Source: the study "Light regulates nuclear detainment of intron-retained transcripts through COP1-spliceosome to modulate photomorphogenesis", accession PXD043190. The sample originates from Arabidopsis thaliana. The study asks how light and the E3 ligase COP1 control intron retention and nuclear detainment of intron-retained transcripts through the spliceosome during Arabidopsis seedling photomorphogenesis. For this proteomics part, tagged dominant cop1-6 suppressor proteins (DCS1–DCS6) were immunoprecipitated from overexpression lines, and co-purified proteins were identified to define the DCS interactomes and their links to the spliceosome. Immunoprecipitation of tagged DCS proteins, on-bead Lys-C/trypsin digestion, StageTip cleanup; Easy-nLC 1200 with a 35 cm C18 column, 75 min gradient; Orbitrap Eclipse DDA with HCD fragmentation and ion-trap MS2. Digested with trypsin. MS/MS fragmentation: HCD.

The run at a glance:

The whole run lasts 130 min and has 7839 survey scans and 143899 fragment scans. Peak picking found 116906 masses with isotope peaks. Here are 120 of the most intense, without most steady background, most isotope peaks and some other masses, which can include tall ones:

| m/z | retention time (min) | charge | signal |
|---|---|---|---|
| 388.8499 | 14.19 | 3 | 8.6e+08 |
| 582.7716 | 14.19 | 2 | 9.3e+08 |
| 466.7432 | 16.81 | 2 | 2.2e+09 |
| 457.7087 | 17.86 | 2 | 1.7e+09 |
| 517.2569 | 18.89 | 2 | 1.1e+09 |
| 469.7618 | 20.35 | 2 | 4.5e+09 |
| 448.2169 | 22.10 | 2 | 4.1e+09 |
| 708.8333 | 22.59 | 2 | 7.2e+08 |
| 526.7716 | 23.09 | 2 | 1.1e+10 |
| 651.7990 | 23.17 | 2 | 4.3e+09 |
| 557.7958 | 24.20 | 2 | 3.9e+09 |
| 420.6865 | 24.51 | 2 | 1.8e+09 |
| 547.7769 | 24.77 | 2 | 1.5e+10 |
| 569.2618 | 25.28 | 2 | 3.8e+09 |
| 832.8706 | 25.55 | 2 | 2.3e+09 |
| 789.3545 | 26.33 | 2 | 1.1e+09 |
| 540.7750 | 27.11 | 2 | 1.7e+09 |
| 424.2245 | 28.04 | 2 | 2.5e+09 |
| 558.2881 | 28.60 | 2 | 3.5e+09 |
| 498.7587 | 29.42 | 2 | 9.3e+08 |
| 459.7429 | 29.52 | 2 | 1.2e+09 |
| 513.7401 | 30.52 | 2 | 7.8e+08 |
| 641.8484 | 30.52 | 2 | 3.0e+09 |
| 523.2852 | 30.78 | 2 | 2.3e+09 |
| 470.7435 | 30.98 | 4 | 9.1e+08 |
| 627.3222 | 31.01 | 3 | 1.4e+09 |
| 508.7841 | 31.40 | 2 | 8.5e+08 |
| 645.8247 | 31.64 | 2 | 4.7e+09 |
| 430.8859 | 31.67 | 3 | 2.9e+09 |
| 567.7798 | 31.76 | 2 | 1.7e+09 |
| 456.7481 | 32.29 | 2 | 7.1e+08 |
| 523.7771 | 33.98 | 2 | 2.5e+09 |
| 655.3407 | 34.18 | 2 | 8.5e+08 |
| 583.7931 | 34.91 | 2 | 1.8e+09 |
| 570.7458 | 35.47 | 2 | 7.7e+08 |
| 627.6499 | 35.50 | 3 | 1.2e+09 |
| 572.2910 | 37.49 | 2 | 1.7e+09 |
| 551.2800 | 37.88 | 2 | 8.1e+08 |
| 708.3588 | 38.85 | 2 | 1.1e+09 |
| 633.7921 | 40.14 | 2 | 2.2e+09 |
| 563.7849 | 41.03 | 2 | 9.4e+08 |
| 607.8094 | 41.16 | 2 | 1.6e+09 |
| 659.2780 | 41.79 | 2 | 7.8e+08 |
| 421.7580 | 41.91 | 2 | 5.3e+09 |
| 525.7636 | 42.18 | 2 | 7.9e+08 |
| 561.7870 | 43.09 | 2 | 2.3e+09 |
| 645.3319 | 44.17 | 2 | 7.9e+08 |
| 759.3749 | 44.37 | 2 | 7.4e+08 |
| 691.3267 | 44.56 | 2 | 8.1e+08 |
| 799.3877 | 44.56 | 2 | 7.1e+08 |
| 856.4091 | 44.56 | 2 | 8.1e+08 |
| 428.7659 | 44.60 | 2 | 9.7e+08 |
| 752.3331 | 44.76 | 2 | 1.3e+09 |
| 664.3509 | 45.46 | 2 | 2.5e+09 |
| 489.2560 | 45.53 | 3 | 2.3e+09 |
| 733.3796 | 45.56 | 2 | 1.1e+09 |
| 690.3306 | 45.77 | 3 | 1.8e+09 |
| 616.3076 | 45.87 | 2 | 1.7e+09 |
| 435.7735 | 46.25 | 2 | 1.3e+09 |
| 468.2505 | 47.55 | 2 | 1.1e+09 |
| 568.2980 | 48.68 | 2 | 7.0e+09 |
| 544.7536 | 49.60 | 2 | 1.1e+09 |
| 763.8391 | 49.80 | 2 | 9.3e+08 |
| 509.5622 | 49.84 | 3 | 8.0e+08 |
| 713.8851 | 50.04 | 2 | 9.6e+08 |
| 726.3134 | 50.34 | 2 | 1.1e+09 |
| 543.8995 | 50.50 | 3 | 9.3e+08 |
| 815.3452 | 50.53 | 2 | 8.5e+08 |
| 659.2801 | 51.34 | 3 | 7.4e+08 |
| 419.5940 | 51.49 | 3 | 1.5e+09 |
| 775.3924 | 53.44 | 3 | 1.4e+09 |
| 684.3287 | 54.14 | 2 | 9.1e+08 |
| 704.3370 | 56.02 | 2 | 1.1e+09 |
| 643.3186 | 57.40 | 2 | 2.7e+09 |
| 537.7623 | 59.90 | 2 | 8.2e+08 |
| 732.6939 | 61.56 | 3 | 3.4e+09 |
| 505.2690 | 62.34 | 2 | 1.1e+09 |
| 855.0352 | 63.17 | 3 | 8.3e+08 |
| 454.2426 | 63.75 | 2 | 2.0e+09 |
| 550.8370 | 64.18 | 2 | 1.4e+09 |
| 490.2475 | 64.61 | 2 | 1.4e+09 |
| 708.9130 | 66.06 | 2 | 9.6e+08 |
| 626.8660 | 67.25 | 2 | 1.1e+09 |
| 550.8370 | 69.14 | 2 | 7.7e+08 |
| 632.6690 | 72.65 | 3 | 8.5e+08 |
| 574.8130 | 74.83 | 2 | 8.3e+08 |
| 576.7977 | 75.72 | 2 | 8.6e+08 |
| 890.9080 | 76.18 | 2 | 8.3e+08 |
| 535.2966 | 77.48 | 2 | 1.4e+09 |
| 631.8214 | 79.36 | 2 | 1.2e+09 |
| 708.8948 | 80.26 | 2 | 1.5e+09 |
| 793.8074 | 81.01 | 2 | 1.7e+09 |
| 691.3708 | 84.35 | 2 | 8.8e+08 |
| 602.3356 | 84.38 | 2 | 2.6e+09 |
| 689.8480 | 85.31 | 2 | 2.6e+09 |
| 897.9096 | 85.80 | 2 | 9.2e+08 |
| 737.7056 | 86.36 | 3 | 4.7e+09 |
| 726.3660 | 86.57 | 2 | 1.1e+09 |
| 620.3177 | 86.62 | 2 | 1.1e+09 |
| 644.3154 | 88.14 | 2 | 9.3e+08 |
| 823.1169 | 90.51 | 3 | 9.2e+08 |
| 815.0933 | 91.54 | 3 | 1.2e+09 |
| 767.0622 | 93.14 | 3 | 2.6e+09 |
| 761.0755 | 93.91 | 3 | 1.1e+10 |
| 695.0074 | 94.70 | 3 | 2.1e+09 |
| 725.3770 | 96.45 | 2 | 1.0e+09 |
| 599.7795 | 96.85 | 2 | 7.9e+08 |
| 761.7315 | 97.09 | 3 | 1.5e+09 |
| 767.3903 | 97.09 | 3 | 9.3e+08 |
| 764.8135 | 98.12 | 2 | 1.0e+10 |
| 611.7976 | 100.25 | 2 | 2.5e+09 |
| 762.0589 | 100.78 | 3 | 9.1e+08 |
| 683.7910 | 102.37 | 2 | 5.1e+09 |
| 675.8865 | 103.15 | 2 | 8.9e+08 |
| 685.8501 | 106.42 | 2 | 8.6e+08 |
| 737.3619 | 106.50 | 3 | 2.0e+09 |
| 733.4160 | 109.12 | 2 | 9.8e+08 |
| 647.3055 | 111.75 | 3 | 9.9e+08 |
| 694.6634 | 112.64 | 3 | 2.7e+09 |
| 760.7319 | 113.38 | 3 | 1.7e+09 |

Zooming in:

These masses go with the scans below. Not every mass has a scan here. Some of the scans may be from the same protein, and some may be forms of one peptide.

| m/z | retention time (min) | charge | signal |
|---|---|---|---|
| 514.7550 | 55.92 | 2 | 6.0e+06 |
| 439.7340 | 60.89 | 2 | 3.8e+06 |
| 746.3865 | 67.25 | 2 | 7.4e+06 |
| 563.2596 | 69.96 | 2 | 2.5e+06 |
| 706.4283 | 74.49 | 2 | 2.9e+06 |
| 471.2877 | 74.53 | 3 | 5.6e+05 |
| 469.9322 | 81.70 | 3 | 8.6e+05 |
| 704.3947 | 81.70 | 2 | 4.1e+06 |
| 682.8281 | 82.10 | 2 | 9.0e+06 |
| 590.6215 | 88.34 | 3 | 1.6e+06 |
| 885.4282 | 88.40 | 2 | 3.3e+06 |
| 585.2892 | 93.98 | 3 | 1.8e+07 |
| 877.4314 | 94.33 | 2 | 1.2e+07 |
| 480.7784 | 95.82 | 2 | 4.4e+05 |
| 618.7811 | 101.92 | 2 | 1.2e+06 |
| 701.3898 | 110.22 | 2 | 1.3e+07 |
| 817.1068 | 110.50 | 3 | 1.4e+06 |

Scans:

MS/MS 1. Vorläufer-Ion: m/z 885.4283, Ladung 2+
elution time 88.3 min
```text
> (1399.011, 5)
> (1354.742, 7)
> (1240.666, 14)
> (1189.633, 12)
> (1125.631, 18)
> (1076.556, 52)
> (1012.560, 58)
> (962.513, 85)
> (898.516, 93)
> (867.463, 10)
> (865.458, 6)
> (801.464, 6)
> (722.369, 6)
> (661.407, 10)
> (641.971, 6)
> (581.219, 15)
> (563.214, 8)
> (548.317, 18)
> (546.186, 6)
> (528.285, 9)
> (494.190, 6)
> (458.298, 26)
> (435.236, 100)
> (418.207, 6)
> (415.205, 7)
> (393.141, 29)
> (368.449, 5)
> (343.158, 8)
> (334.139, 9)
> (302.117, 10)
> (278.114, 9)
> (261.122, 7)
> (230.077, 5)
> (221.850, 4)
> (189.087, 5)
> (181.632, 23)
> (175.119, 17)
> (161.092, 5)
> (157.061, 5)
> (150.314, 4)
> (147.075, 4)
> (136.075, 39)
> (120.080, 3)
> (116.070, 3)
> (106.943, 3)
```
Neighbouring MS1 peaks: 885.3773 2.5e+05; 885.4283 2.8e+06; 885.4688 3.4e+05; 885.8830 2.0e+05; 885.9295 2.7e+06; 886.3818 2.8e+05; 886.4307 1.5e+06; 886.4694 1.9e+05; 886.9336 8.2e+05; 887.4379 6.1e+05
Best hit: STYNDINPGM[+15.9949]IIPYR
ID confidence: 99%
Other possibilities: -
Protein: hypothetical protein (AT9943_LOCUS9383, A0A7G2EKA0)
Fragment ions: 435.24 [y3], 898.52 [y8-CH4SO], 962.51 [y8], 1012.56 [y9-CH4SO], 1076.56 [y9], 136.08 [imm(Y)], 393.14 [internal-YND], 548.32 [y4], 175.12 [y1], 581.22 [b5], 1240.67 [y11-CH4SO], 1189.63 [y10], 661.41 [y5], 302.12 [internal-PGM[+15.9949]], 528.29 [internal-PGM[+15.9949]II], 334.14 [b3-H2O], 278.11 [internal-YN], 343.16 [internal-NDI], 563.21 [b5-H2O], 261.12 [internal-PY], 801.46 [y7-CH4SO], 418.21 [y3-NH3], 494.19 [internal-TYND], 865.46 [y7], 230.08 [internal-ND], 189.09 [b2], 161.09 [a2]

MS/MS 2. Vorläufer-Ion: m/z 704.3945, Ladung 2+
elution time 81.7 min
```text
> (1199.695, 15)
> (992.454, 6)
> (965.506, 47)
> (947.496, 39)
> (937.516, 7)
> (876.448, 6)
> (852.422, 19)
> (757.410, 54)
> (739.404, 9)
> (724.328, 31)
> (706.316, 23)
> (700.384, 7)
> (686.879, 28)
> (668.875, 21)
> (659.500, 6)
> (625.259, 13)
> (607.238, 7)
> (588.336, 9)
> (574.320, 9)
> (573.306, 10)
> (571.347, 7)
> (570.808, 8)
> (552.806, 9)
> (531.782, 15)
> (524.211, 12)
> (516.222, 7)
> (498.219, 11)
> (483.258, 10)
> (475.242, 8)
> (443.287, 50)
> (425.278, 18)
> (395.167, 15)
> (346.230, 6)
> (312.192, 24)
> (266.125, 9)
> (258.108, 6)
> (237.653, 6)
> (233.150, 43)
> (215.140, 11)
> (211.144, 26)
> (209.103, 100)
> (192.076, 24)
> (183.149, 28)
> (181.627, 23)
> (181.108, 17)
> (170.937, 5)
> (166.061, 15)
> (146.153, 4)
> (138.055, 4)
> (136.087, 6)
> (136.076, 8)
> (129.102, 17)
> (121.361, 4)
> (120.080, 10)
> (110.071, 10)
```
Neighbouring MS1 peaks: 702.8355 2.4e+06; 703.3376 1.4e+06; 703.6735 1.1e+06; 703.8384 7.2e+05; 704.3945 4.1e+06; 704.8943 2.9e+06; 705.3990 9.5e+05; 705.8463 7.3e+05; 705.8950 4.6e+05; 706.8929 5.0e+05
Best hit: AHGEETVKIPLTL
ID confidence: 99%
Other possibilities: -
Protein: hypothetical protein (AT9943_LOCUS9383, A0A7G2EKA0)
Fragment ions: 209.10 [b2], 443.29 [y4], 965.51 [b9], 233.15 [y2], 947.50 [b9-H2O], 724.33 [b7], 183.15 [internal-IP-CO], 211.14 [internal-IP], 312.19 [internal-PLT], 706.32 [b7-H2O], 668.88 [y12++], 852.42 [b8], 425.28 [y4-H2O], 181.11 [a2], 1199.70 [y11], 395.17 [b4], 531.78 [b10++], 625.26 [b6], 524.21 [b5], 215.14 [y2-H2O], 483.26 [b9++], 110.07 [imm(H)], 266.13 [b3], 937.52 [a9], 346.23 [y3]

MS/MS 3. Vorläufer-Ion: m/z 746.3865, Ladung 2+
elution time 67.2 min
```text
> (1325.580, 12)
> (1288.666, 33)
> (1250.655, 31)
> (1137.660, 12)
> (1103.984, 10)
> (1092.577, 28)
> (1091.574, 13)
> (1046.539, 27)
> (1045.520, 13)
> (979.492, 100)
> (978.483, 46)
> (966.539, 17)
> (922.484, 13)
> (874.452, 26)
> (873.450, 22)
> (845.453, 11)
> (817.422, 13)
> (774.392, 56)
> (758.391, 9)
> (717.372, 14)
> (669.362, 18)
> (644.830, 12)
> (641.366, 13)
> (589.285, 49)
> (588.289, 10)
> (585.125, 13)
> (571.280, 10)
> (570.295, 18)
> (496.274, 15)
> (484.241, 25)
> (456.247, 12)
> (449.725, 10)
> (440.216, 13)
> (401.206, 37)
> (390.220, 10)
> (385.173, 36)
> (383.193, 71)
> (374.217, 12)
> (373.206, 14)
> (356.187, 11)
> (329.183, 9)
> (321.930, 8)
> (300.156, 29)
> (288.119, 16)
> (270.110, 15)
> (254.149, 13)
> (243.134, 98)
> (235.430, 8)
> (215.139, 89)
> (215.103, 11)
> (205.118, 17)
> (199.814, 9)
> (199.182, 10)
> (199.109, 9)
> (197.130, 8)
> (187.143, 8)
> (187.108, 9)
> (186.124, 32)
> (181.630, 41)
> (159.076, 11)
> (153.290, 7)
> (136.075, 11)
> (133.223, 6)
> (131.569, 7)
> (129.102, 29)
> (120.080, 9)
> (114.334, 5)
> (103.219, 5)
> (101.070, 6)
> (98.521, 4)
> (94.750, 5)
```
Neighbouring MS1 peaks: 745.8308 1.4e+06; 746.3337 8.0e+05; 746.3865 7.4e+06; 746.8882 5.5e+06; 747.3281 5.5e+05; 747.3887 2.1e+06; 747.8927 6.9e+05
Best hit: LEGTIGFGKPTADVS
ID confidence: 99%
Other possibilities: -
Protein: hypothetical protein (AT9943_LOCUS9383, A0A7G2EKA0)
Fragment ions: 243.13 [b2], 215.14 [a2], 383.19 [b4-H2O], 774.39 [y8], 589.29 [y6], 978.48 [y10], 401.21 [b4], 385.17 [internal-PTAD], 300.16 [b3], 484.24 [internal-PTADV], 205.12 [y2], 288.12 [internal-EGT], 270.11 [internal-EGT-H2O], 496.27 [b5-H2O], 373.21 [a4], 717.37 [y7], 1091.57 [y11], 571.28 [y6-H2O], 329.18 [internal-GTIG], 120.08 [imm(F)], 187.11 [y2-H2O]

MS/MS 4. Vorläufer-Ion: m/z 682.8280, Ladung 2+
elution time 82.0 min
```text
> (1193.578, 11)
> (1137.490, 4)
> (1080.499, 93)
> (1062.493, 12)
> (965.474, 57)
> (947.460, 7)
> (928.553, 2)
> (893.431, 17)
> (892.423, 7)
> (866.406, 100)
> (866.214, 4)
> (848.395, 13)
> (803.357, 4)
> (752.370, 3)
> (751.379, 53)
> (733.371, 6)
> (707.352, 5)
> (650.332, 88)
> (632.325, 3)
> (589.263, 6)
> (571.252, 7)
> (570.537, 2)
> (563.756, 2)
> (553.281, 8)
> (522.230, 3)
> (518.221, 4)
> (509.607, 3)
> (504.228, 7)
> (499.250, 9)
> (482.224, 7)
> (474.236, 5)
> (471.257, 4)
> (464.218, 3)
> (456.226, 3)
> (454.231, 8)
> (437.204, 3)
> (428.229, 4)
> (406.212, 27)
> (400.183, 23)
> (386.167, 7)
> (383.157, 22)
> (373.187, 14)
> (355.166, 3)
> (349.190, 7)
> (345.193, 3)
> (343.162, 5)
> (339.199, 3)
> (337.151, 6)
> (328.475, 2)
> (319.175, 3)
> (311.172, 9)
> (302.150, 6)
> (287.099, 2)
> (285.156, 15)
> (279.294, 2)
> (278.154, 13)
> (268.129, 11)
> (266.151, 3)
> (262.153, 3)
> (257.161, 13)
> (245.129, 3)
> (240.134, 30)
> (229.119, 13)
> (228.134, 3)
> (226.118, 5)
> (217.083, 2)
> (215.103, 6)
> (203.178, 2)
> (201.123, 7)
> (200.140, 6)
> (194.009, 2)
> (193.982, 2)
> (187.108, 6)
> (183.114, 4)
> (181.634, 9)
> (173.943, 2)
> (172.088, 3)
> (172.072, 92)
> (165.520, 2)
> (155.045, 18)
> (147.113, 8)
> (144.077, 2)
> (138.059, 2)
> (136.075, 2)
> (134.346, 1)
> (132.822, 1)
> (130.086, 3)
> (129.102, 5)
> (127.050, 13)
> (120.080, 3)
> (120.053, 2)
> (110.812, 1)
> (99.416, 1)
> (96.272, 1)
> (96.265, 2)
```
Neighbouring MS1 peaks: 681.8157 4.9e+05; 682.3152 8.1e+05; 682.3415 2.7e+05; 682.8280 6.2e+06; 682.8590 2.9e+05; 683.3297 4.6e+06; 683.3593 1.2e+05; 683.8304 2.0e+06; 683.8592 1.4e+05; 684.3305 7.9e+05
Best hit: GNIDVDTPFGAMK
ID confidence: 99%
Other possibilities: -
Protein: hypothetical protein (AT9943_LOCUS9383, A0A7G2EKA0)
Fragment ions: 866.41 [y8], 1080.50 [y10], 172.07 [b2], 650.33 [y6], 965.47 [y9], 751.38 [y7], 406.21 [y4], 400.18 [b4], 383.16 [b4-NH3], 155.05 [b2-NH3], 285.16 [b3], 373.19 [internal-PFGA], 848.40 [y8-H2O], 229.12 [internal-ID], 278.15 [y2], 257.16 [a3], 1062.49 [y10-H2O], 268.13 [b3-NH3], 1193.58 [y11], 499.25 [b5], 147.11 [y1], 553.28 [y5], 504.23 [internal-PFGAM], 349.19 [y3], 201.12 [internal-ID-CO], 947.46 [y9-H2O], 482.22 [b5-NH3], 187.11 [internal-DV-CO], 733.37 [y7-H2O], 302.15 [internal-PFG], 200.14 [internal-NI-CO], 215.10 [internal-DV], 343.16 [internal-NID], 474.24 [y9-H2O++], 129.10 [y1-H2O], 471.26 [a5], 245.13 [internal-PF], 228.13 [internal-NI], 130.09 [y1-NH3], 120.08 [imm(F)], 144.08 [a2], 217.08 [internal-DT]

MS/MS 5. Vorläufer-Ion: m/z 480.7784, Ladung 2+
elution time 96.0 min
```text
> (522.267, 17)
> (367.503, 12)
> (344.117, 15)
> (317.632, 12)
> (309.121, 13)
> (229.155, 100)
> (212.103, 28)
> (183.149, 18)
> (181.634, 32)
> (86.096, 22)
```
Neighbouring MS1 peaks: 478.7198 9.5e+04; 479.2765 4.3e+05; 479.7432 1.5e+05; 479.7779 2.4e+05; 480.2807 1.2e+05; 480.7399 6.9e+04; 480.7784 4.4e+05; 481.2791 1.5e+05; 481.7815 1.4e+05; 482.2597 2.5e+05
Best hit: NPNPVPIPL
ID confidence: 85%
Other possibilities: -
Protein: hypothetical protein (AT9943_LOCUS9383, A0A7G2EKA0)
Fragment ions: 229.16 [y2], 212.10 [b2], 86.10 [imm(L/I)], 522.27 [b5], 309.12 [b3-NH3]

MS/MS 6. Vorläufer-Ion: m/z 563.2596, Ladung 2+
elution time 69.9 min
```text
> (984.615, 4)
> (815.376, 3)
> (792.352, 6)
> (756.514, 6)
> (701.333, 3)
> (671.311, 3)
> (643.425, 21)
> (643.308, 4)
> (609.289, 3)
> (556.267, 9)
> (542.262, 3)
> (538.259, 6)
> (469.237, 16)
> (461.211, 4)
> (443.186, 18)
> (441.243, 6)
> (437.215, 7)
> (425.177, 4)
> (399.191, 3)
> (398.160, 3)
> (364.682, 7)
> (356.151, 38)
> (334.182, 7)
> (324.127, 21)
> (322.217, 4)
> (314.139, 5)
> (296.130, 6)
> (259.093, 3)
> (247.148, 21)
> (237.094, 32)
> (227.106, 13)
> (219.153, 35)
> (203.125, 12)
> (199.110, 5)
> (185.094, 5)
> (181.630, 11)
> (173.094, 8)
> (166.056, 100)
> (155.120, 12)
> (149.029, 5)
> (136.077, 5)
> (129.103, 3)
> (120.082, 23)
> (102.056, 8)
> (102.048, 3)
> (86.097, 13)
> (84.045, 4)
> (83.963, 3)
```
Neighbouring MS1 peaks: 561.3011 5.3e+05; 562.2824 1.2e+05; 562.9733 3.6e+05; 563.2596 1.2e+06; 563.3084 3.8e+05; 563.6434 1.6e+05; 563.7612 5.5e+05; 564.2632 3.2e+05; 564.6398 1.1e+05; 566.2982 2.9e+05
Best hit: none found

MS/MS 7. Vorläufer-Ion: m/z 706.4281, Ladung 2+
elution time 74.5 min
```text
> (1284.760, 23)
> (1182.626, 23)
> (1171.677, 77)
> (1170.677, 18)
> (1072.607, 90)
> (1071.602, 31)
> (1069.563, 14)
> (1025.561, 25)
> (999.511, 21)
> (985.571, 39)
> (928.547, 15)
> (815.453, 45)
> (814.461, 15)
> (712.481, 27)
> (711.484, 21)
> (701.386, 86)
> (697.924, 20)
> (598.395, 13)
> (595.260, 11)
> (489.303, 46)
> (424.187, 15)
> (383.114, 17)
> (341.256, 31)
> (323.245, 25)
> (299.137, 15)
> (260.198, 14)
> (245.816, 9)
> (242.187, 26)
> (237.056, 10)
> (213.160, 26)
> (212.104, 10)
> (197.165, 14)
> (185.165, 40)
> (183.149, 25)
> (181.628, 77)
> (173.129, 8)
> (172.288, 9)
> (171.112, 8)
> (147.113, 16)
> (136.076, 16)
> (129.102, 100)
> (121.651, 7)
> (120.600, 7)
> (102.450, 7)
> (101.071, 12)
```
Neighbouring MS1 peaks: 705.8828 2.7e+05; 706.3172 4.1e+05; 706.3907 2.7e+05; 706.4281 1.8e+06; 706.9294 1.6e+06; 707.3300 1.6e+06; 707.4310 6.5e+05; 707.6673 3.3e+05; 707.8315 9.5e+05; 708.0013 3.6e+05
Best hit: KLVSGLIPDAGTLK
ID confidence: 99%
Other possibilities: -
Protein: hypothetical protein (AT9943_LOCUS9383, A0A7G2EKA0)
Fragment ions: 129.10 [y1-H2O], 701.39 [y7], 489.30 [y5], 1071.60 [y11], 341.26 [b3], 242.19 [b2], 323.25 [b3-H2O], 711.48 [b7], 697.92 [prec-NH3++], 1170.68 [y12], 147.11 [y1], 814.46 [y8], 260.20 [y2], 598.40 [b6]

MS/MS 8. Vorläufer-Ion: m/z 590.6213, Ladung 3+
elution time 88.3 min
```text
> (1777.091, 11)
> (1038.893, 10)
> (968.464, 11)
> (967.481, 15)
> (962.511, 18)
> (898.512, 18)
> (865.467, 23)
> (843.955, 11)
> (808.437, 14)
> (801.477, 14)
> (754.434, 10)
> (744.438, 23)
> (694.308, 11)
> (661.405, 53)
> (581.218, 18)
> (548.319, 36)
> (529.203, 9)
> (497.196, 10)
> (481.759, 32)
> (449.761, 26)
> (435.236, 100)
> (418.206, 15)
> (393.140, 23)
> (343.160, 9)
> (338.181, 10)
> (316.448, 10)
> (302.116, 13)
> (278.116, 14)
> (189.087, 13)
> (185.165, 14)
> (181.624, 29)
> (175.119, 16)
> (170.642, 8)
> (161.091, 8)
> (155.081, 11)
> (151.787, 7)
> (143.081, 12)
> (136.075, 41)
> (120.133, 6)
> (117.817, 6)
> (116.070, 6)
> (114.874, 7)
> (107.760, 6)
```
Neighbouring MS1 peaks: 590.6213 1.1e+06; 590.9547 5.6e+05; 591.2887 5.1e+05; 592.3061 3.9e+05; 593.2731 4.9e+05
The same neutral mass as scan 1, in a different charge state and at about the same time. The peaks in common include that scan's b2, b5, y1, y3, y4, y5, y7 and y8.
Best hit: STYNDINPGM[+15.9949]IIPYR
ID confidence: 99%
Other possibilities: -
Protein: hypothetical protein (AT9943_LOCUS9383, A0A7G2EKA0)
Fragment ions: 435.24 [y3], 661.41 [y5], 136.08 [imm(Y)], 548.32 [y4], 481.76 [y8++], 449.76 [y8-CH4SO++], 865.47 [y7], 744.44 [y6-CH4SO], 393.14 [internal-YND], 962.51 [y8], 898.51 [y8-CH4SO], 581.22 [b5], 175.12 [y1], 418.21 [y3-NH3], 278.12 [internal-YN], 808.44 [y6], 302.12 [internal-PGM[+15.9949]], 189.09 [b2], 694.31 [b6], 155.08 [internal-PG], 338.18 [y2], 343.16 [internal-NDI], 161.09 [a2]

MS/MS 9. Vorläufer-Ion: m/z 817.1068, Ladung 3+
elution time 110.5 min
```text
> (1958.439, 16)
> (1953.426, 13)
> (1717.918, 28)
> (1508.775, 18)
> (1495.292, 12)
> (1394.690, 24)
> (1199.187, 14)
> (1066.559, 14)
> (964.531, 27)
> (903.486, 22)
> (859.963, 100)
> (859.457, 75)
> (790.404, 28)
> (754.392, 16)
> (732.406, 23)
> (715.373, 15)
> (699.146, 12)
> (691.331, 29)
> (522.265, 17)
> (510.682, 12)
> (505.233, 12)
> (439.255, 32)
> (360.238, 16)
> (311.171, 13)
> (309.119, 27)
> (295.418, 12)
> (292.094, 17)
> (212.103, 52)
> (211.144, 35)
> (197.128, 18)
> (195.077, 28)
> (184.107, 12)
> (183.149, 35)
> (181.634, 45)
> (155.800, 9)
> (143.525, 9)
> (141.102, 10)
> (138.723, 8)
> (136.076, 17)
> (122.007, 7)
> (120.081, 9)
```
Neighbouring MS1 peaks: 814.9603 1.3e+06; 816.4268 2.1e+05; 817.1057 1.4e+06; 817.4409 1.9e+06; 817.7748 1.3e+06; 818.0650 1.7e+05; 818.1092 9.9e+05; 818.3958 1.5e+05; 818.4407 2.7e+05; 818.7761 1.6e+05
Compared with scan 5, the neutral mass is about 1488.76 Da heavier. Shared peaks include scan 5's b2 and b5. Moved by the same mass: that scan's y2 to 1717.92 (y15 here).
Best hit: NPNPVPIPLIDVNYLVESDGRK
ID confidence: 90%
Other possibilities: -
Protein: hypothetical protein (AT9943_LOCUS9383, A0A7G2EKA0)
Fragment ions: 859.96 [y15++ isotope], 859.46 [y15++], 212.10 [b2], 183.15 [internal-PI-CO], 211.14 [internal-PI], 439.26 [internal-PLID], 691.33 [y6], 1717.92 [y15], 195.08 [b2-NH3], 790.40 [y7], 309.12 [b3-NH3], 964.53 [y17++], 1394.69 [y12], 732.41 [b7], 903.49 [y8], 197.13 [internal-PV], 136.08 [imm(Y)], 522.27 [b5], 754.39 [y13++], 360.24 [y3], 715.37 [b7-NH3], 1066.56 [y9], 311.17 [internal-NPV], 505.23 [b5-NH3], 184.11 [a2]

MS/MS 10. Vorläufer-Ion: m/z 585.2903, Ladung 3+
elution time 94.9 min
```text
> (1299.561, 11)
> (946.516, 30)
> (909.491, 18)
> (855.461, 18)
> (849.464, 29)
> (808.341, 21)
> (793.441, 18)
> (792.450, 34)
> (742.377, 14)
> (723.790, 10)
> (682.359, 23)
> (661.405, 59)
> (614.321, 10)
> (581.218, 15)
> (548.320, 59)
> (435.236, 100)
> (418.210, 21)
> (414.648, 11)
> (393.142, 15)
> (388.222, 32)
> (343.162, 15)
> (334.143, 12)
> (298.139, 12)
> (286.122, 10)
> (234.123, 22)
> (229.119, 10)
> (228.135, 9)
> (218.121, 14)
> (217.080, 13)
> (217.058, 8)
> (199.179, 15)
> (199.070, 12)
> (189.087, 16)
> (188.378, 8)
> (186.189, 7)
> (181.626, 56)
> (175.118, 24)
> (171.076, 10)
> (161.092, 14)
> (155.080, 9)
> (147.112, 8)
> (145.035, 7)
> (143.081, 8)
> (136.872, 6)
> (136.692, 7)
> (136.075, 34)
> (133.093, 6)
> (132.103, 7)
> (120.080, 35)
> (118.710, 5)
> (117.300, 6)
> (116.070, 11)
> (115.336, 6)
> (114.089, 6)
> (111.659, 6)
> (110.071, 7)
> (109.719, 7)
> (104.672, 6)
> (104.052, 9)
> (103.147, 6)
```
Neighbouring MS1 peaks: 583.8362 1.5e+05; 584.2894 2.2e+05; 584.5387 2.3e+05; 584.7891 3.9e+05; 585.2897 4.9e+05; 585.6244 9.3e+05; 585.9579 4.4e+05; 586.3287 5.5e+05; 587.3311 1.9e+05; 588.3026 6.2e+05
Against scan 1, the neutral mass is about 15.99 Da lighter. The peaks in common include scan 1's b2, b5, y1, y3, y4 and y5. Shifted by that mass: scan 1's y7 to 849.46, y8 to 946.52.
Best hit: STYNDINPGMIIPYR
ID confidence: 99%
Other possibilities: -
Protein: hypothetical protein (AT9943_LOCUS9383, A0A7G2EKA0)
Fragment ions: 435.24 [y3], 661.41 [y5], 548.32 [y4], 792.45 [y6], 136.08 [imm(Y)], 946.52 [y8], 849.46 [y7], 175.12 [y1], 418.21 [y3-NH3], 808.34 [b7], 189.09 [b2], 393.14 [internal-YND], 581.22 [b5], 343.16 [internal-NDI], 161.09 [a2], 218.12 [y3++], 334.14 [b3-H2O], 229.12 [internal-DI], 286.12 [internal-PGM], 171.08 [b2-H2O], 104.05 [imm(M)], 228.14 [internal-IN], 155.08 [internal-PG]

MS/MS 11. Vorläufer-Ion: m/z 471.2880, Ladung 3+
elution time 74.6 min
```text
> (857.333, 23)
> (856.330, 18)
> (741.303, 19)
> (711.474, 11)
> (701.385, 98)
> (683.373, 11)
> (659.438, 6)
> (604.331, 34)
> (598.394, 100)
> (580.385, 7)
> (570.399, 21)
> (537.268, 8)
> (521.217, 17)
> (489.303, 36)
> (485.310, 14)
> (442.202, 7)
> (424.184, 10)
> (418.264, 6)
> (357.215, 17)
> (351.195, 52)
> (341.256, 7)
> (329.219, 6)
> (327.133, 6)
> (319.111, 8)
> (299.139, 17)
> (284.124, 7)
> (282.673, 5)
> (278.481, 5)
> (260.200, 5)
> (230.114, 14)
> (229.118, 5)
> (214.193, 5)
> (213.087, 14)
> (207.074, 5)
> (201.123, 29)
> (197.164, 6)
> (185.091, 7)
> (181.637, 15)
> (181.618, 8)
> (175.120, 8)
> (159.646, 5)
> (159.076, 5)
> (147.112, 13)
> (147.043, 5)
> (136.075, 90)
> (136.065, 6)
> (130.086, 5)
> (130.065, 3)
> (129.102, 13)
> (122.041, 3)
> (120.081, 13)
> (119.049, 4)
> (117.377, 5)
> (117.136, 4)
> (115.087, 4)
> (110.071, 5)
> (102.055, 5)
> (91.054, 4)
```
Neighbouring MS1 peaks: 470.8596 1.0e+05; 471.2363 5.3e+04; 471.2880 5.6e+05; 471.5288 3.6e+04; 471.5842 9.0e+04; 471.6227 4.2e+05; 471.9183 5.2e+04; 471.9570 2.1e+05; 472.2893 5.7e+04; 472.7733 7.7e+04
Same neutral mass as scan 7, at another charge and at about the same time. Recurring here: scan 7's b3, b6, b7, y1, y2, y5 and y7.
Best hit: KLVSGLIPDAGTLK
ID confidence: 99%
Other possibilities: -
Protein: hypothetical protein (AT9943_LOCUS9383, A0A7G2EKA0)
Fragment ions: 598.39 [b6], 701.39 [y7], 351.20 [y7++], 489.30 [y5], 604.33 [y6], 201.12 [y4-NH3++], 570.40 [a6], 357.22 [internal-LVSG], 213.09 [internal-PD], 485.31 [b5], 230.11 [internal-AGT], 129.10 [y1-H2O], 147.11 [y1], 683.37 [y7-H2O], 711.47 [b7], 580.39 [b6-H2O], 185.09 [internal-PD-CO], 284.12 [internal-PDA], 341.26 [b3], 418.26 [y4], 260.20 [y2], 159.08 [internal-GT], 130.09 [y1-NH3], 214.19 [a2]

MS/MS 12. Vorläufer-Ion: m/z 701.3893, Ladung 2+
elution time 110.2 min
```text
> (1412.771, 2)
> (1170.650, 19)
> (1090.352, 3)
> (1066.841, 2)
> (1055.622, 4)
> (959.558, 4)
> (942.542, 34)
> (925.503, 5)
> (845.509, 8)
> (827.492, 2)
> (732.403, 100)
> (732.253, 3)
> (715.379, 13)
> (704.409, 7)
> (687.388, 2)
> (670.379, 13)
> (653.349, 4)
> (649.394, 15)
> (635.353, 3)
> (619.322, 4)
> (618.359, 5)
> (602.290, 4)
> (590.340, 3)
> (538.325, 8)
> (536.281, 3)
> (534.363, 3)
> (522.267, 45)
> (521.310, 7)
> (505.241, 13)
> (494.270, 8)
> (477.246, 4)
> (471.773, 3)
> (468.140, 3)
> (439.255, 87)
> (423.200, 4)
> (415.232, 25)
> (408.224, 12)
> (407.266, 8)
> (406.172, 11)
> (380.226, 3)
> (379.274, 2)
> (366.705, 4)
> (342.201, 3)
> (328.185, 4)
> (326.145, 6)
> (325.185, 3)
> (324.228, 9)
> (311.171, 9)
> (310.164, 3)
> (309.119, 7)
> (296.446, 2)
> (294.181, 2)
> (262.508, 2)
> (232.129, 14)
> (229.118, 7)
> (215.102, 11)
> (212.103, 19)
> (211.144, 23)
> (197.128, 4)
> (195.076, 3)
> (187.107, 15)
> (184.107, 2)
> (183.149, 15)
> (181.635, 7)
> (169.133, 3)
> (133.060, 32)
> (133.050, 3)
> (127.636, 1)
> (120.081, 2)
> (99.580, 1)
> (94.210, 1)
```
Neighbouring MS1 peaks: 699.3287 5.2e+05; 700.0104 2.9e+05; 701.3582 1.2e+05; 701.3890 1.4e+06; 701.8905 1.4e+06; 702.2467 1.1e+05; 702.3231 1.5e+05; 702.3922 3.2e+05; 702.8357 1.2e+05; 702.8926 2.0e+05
Relative to scan 5, the neutral mass is about 441.22 Da heavier. Recurring here: that scan's b2 and b5. Moved by the same mass: that scan's y2 to 670.38 (y6 here).
Best hit: NPNPVPIPLIDVN
ID confidence: 99%
Other possibilities: -
Protein: hypothetical protein (AT9943_LOCUS9383, A0A7G2EKA0)
Fragment ions: 732.40 [b7], 439.26 [internal-PLID], 522.27 [b5], 942.54 [b9], 133.06 [y1], 211.14 [internal-PI], 212.10 [b2], 1170.65 [b11], 649.39 [internal-PIPLID], 183.15 [internal-PI-CO], 232.13 [y2], 715.38 [b7-NH3], 670.38 [y6], 505.24 [b5-NH3], 408.22 [internal-PNPV], 215.10 [y2-NH3], 406.17 [b4-NH3], 324.23 [internal-IPL], 311.17 [internal-NPV], 494.27 [a5], 538.33 [internal-PLIDV], 407.27 [internal-PVPI], 704.41 [a7], 229.12 [internal-ID], 309.12 [b3-NH3], 326.15 [b3], 925.50 [b9-NH3], 618.36 [internal-PNPVPI], 1055.62 [b10], 653.35 [y6-NH3], 328.19 [internal-IDV], 423.20 [b4], 197.13 [internal-PV], 619.32 [b6], 602.29 [b6-NH3], 195.08 [b2-NH3], 534.36 [internal-PIPLI], 342.20 [internal-LID], 169.13 [internal-PV-CO], 184.11 [a2], 294.18 [internal-PVP]

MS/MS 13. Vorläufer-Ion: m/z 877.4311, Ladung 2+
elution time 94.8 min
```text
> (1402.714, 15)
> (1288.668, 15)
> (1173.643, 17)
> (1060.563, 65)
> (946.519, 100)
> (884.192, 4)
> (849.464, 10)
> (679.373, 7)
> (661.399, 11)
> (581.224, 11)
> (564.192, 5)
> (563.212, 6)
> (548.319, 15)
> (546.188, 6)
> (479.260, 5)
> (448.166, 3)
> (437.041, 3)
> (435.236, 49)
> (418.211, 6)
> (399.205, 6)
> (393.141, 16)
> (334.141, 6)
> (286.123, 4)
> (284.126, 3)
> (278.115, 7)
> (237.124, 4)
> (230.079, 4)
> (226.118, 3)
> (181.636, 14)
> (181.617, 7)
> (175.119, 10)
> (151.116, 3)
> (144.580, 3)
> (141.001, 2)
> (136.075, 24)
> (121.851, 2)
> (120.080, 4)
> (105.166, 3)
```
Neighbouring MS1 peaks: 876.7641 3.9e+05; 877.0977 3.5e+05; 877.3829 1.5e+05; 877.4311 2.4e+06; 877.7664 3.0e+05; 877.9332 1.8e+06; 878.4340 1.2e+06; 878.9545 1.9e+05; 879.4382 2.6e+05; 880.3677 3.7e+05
Same neutral mass as scan 10, in a different charge state and at about the same time. Shared peaks include scan 10's b5, y1, y3, y4, y5, y7 and y8.
Best hit: STYNDINPGMIIPYR
ID confidence: 99%
Other possibilities: -
Protein: hypothetical protein (AT9943_LOCUS9383, A0A7G2EKA0)
Fragment ions: 946.52 [y8], 1060.56 [y9], 435.24 [y3], 136.08 [imm(Y)], 1173.64 [y10], 393.14 [internal-YND], 1402.71 [y12], 1288.67 [y11], 548.32 [y4], 661.40 [y5], 581.22 [b5], 849.46 [y7], 175.12 [y1], 278.12 [internal-YN], 399.21 [internal-PGMI], 334.14 [b3-H2O], 418.21 [y3-NH3], 563.21 [b5-H2O], 564.19 [b5-NH3], 230.08 [internal-ND], 286.12 [internal-PGM]

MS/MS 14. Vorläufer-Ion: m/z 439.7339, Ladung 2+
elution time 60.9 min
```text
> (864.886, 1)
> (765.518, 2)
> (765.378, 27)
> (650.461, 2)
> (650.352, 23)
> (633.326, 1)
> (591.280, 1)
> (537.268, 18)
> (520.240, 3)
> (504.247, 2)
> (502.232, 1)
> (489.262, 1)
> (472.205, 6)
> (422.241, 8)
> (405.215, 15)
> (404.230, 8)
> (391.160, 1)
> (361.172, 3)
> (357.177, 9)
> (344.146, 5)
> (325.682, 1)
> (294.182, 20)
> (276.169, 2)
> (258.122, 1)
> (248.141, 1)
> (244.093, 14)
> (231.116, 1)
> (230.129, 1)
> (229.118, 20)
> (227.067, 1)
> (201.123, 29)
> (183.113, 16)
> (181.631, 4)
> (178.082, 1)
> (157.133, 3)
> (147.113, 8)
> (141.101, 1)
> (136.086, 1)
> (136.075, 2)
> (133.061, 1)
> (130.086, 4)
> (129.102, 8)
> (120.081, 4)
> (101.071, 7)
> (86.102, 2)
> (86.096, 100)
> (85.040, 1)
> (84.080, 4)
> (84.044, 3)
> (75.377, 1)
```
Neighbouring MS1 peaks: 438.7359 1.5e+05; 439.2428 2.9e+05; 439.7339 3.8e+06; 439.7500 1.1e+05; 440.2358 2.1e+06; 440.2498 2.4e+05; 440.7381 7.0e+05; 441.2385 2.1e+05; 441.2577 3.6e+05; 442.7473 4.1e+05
Best hit: LDIDQFK
ID confidence: 99%
Other possibilities: -
Protein: hypothetical protein (AT9943_LOCUS19608, A0A7G2F8W7)
Fragment ions: 86.10 [imm(L/I)], 201.12 [a2], 765.38 [y6], 650.35 [y5], 229.12 [b2], 294.18 [y2], 537.27 [y4], 405.22 [y3-NH3], 244.09 [internal-DQ], 357.18 [internal-IDQ], 422.24 [y3], 129.10 [y1-H2O], 147.11 [y1], 404.23 [y3-H2O], 101.07 [imm(Q)], 472.21 [internal-DIDQ], 344.15 [internal-DID], 120.08 [imm(F)], 84.08 [imm(K-NH3)], 130.09 [y1-NH3], 84.04 [imm(Q-NH3)], 520.24 [y4-NH3], 276.17 [y2-H2O], 504.25 [internal-IDQF], 633.33 [y5-NH3], 391.16 [internal-DQF], 325.68 [y5++]

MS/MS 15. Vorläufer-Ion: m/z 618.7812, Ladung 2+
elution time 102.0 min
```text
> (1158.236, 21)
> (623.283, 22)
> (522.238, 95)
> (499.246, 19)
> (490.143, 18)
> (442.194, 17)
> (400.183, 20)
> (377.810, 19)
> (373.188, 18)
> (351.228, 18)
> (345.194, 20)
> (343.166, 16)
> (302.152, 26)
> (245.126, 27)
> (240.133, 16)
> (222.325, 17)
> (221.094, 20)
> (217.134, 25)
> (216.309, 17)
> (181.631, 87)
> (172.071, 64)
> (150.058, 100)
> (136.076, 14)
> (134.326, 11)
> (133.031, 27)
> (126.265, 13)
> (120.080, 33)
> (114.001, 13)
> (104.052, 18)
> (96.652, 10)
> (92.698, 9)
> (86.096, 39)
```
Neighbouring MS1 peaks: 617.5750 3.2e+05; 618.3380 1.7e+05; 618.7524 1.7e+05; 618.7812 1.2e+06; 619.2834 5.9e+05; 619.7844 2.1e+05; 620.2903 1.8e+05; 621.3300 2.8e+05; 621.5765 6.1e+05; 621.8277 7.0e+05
Against scan 4, this peptide measures about 128.09 Da lighter. The peaks in common include scan 4's b2, b4 and b5. Moved by the same mass: that scan's y2 to 150.06 (y1 here), y3 to 221.09 (y2 here), y6 to 522.24 (y5 here), y7 to 623.28 (y6 here).
Best hit: GNIDVDTPFGAM
ID confidence: 99%
Other possibilities: -
Protein: hypothetical protein (AT9943_LOCUS9383, A0A7G2EKA0)
Fragment ions: 150.06 [y1], 522.24 [y5], 172.07 [b2], 86.10 [imm(L/I)], 120.08 [imm(F)], 245.13 [internal-PF], 302.15 [internal-PFG], 217.13 [internal-PF-CO], 623.28 [y6], 221.09 [y2], 400.18 [b4], 499.25 [b5], 373.19 [internal-PFGA], 104.05 [imm(M)]

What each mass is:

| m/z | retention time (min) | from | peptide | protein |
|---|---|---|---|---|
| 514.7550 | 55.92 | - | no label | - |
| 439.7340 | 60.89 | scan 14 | LDIDQFK | hypothetical protein (A0A7G2F8W7) |
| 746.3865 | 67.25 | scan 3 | LEGTIGFGKPTADVS | hypothetical protein (A0A7G2EKA0) |
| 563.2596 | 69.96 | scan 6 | no label | - |
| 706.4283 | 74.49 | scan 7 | KLVSGLIPDAGTLK | hypothetical protein (A0A7G2EKA0) |
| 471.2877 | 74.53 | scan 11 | KLVSGLIPDAGTLK | hypothetical protein (A0A7G2EKA0) |
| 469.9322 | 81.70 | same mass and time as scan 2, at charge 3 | AHGEETVKIPLTL | hypothetical protein (A0A7G2EKA0) |
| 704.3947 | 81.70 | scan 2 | AHGEETVKIPLTL | hypothetical protein (A0A7G2EKA0) |
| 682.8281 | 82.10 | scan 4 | GNIDVDTPFGAMK | hypothetical protein (A0A7G2EKA0) |
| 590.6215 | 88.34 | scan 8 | STYNDINPGM[+15.9949]IIPYR | hypothetical protein (A0A7G2EKA0) |
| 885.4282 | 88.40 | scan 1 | STYNDINPGM[+15.9949]IIPYR | hypothetical protein (A0A7G2EKA0) |
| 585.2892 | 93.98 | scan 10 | STYNDINPGMIIPYR | hypothetical protein (A0A7G2EKA0) |
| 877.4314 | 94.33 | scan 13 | STYNDINPGMIIPYR | hypothetical protein (A0A7G2EKA0) |
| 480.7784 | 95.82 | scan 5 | NPNPVPIPL | hypothetical protein (A0A7G2EKA0) |
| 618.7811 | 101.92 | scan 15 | GNIDVDTPFGAM | hypothetical protein (A0A7G2EKA0) |
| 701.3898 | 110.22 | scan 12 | NPNPVPIPLIDVN | hypothetical protein (A0A7G2EKA0) |
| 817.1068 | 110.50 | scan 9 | NPNPVPIPLIDVNYLVESDGRK | hypothetical protein (A0A7G2EKA0) |

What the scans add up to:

- Scans 1, 2, 3, 4, 5, 7, 8, 9, 10, 11, 12, 13 and 15: 9 peptides of hypothetical protein (AT9943_LOCUS9383, A0A7G2EKA0). These scans cover residues 57-71, 93-140, 147-161 and 290-302 of its 335 residues.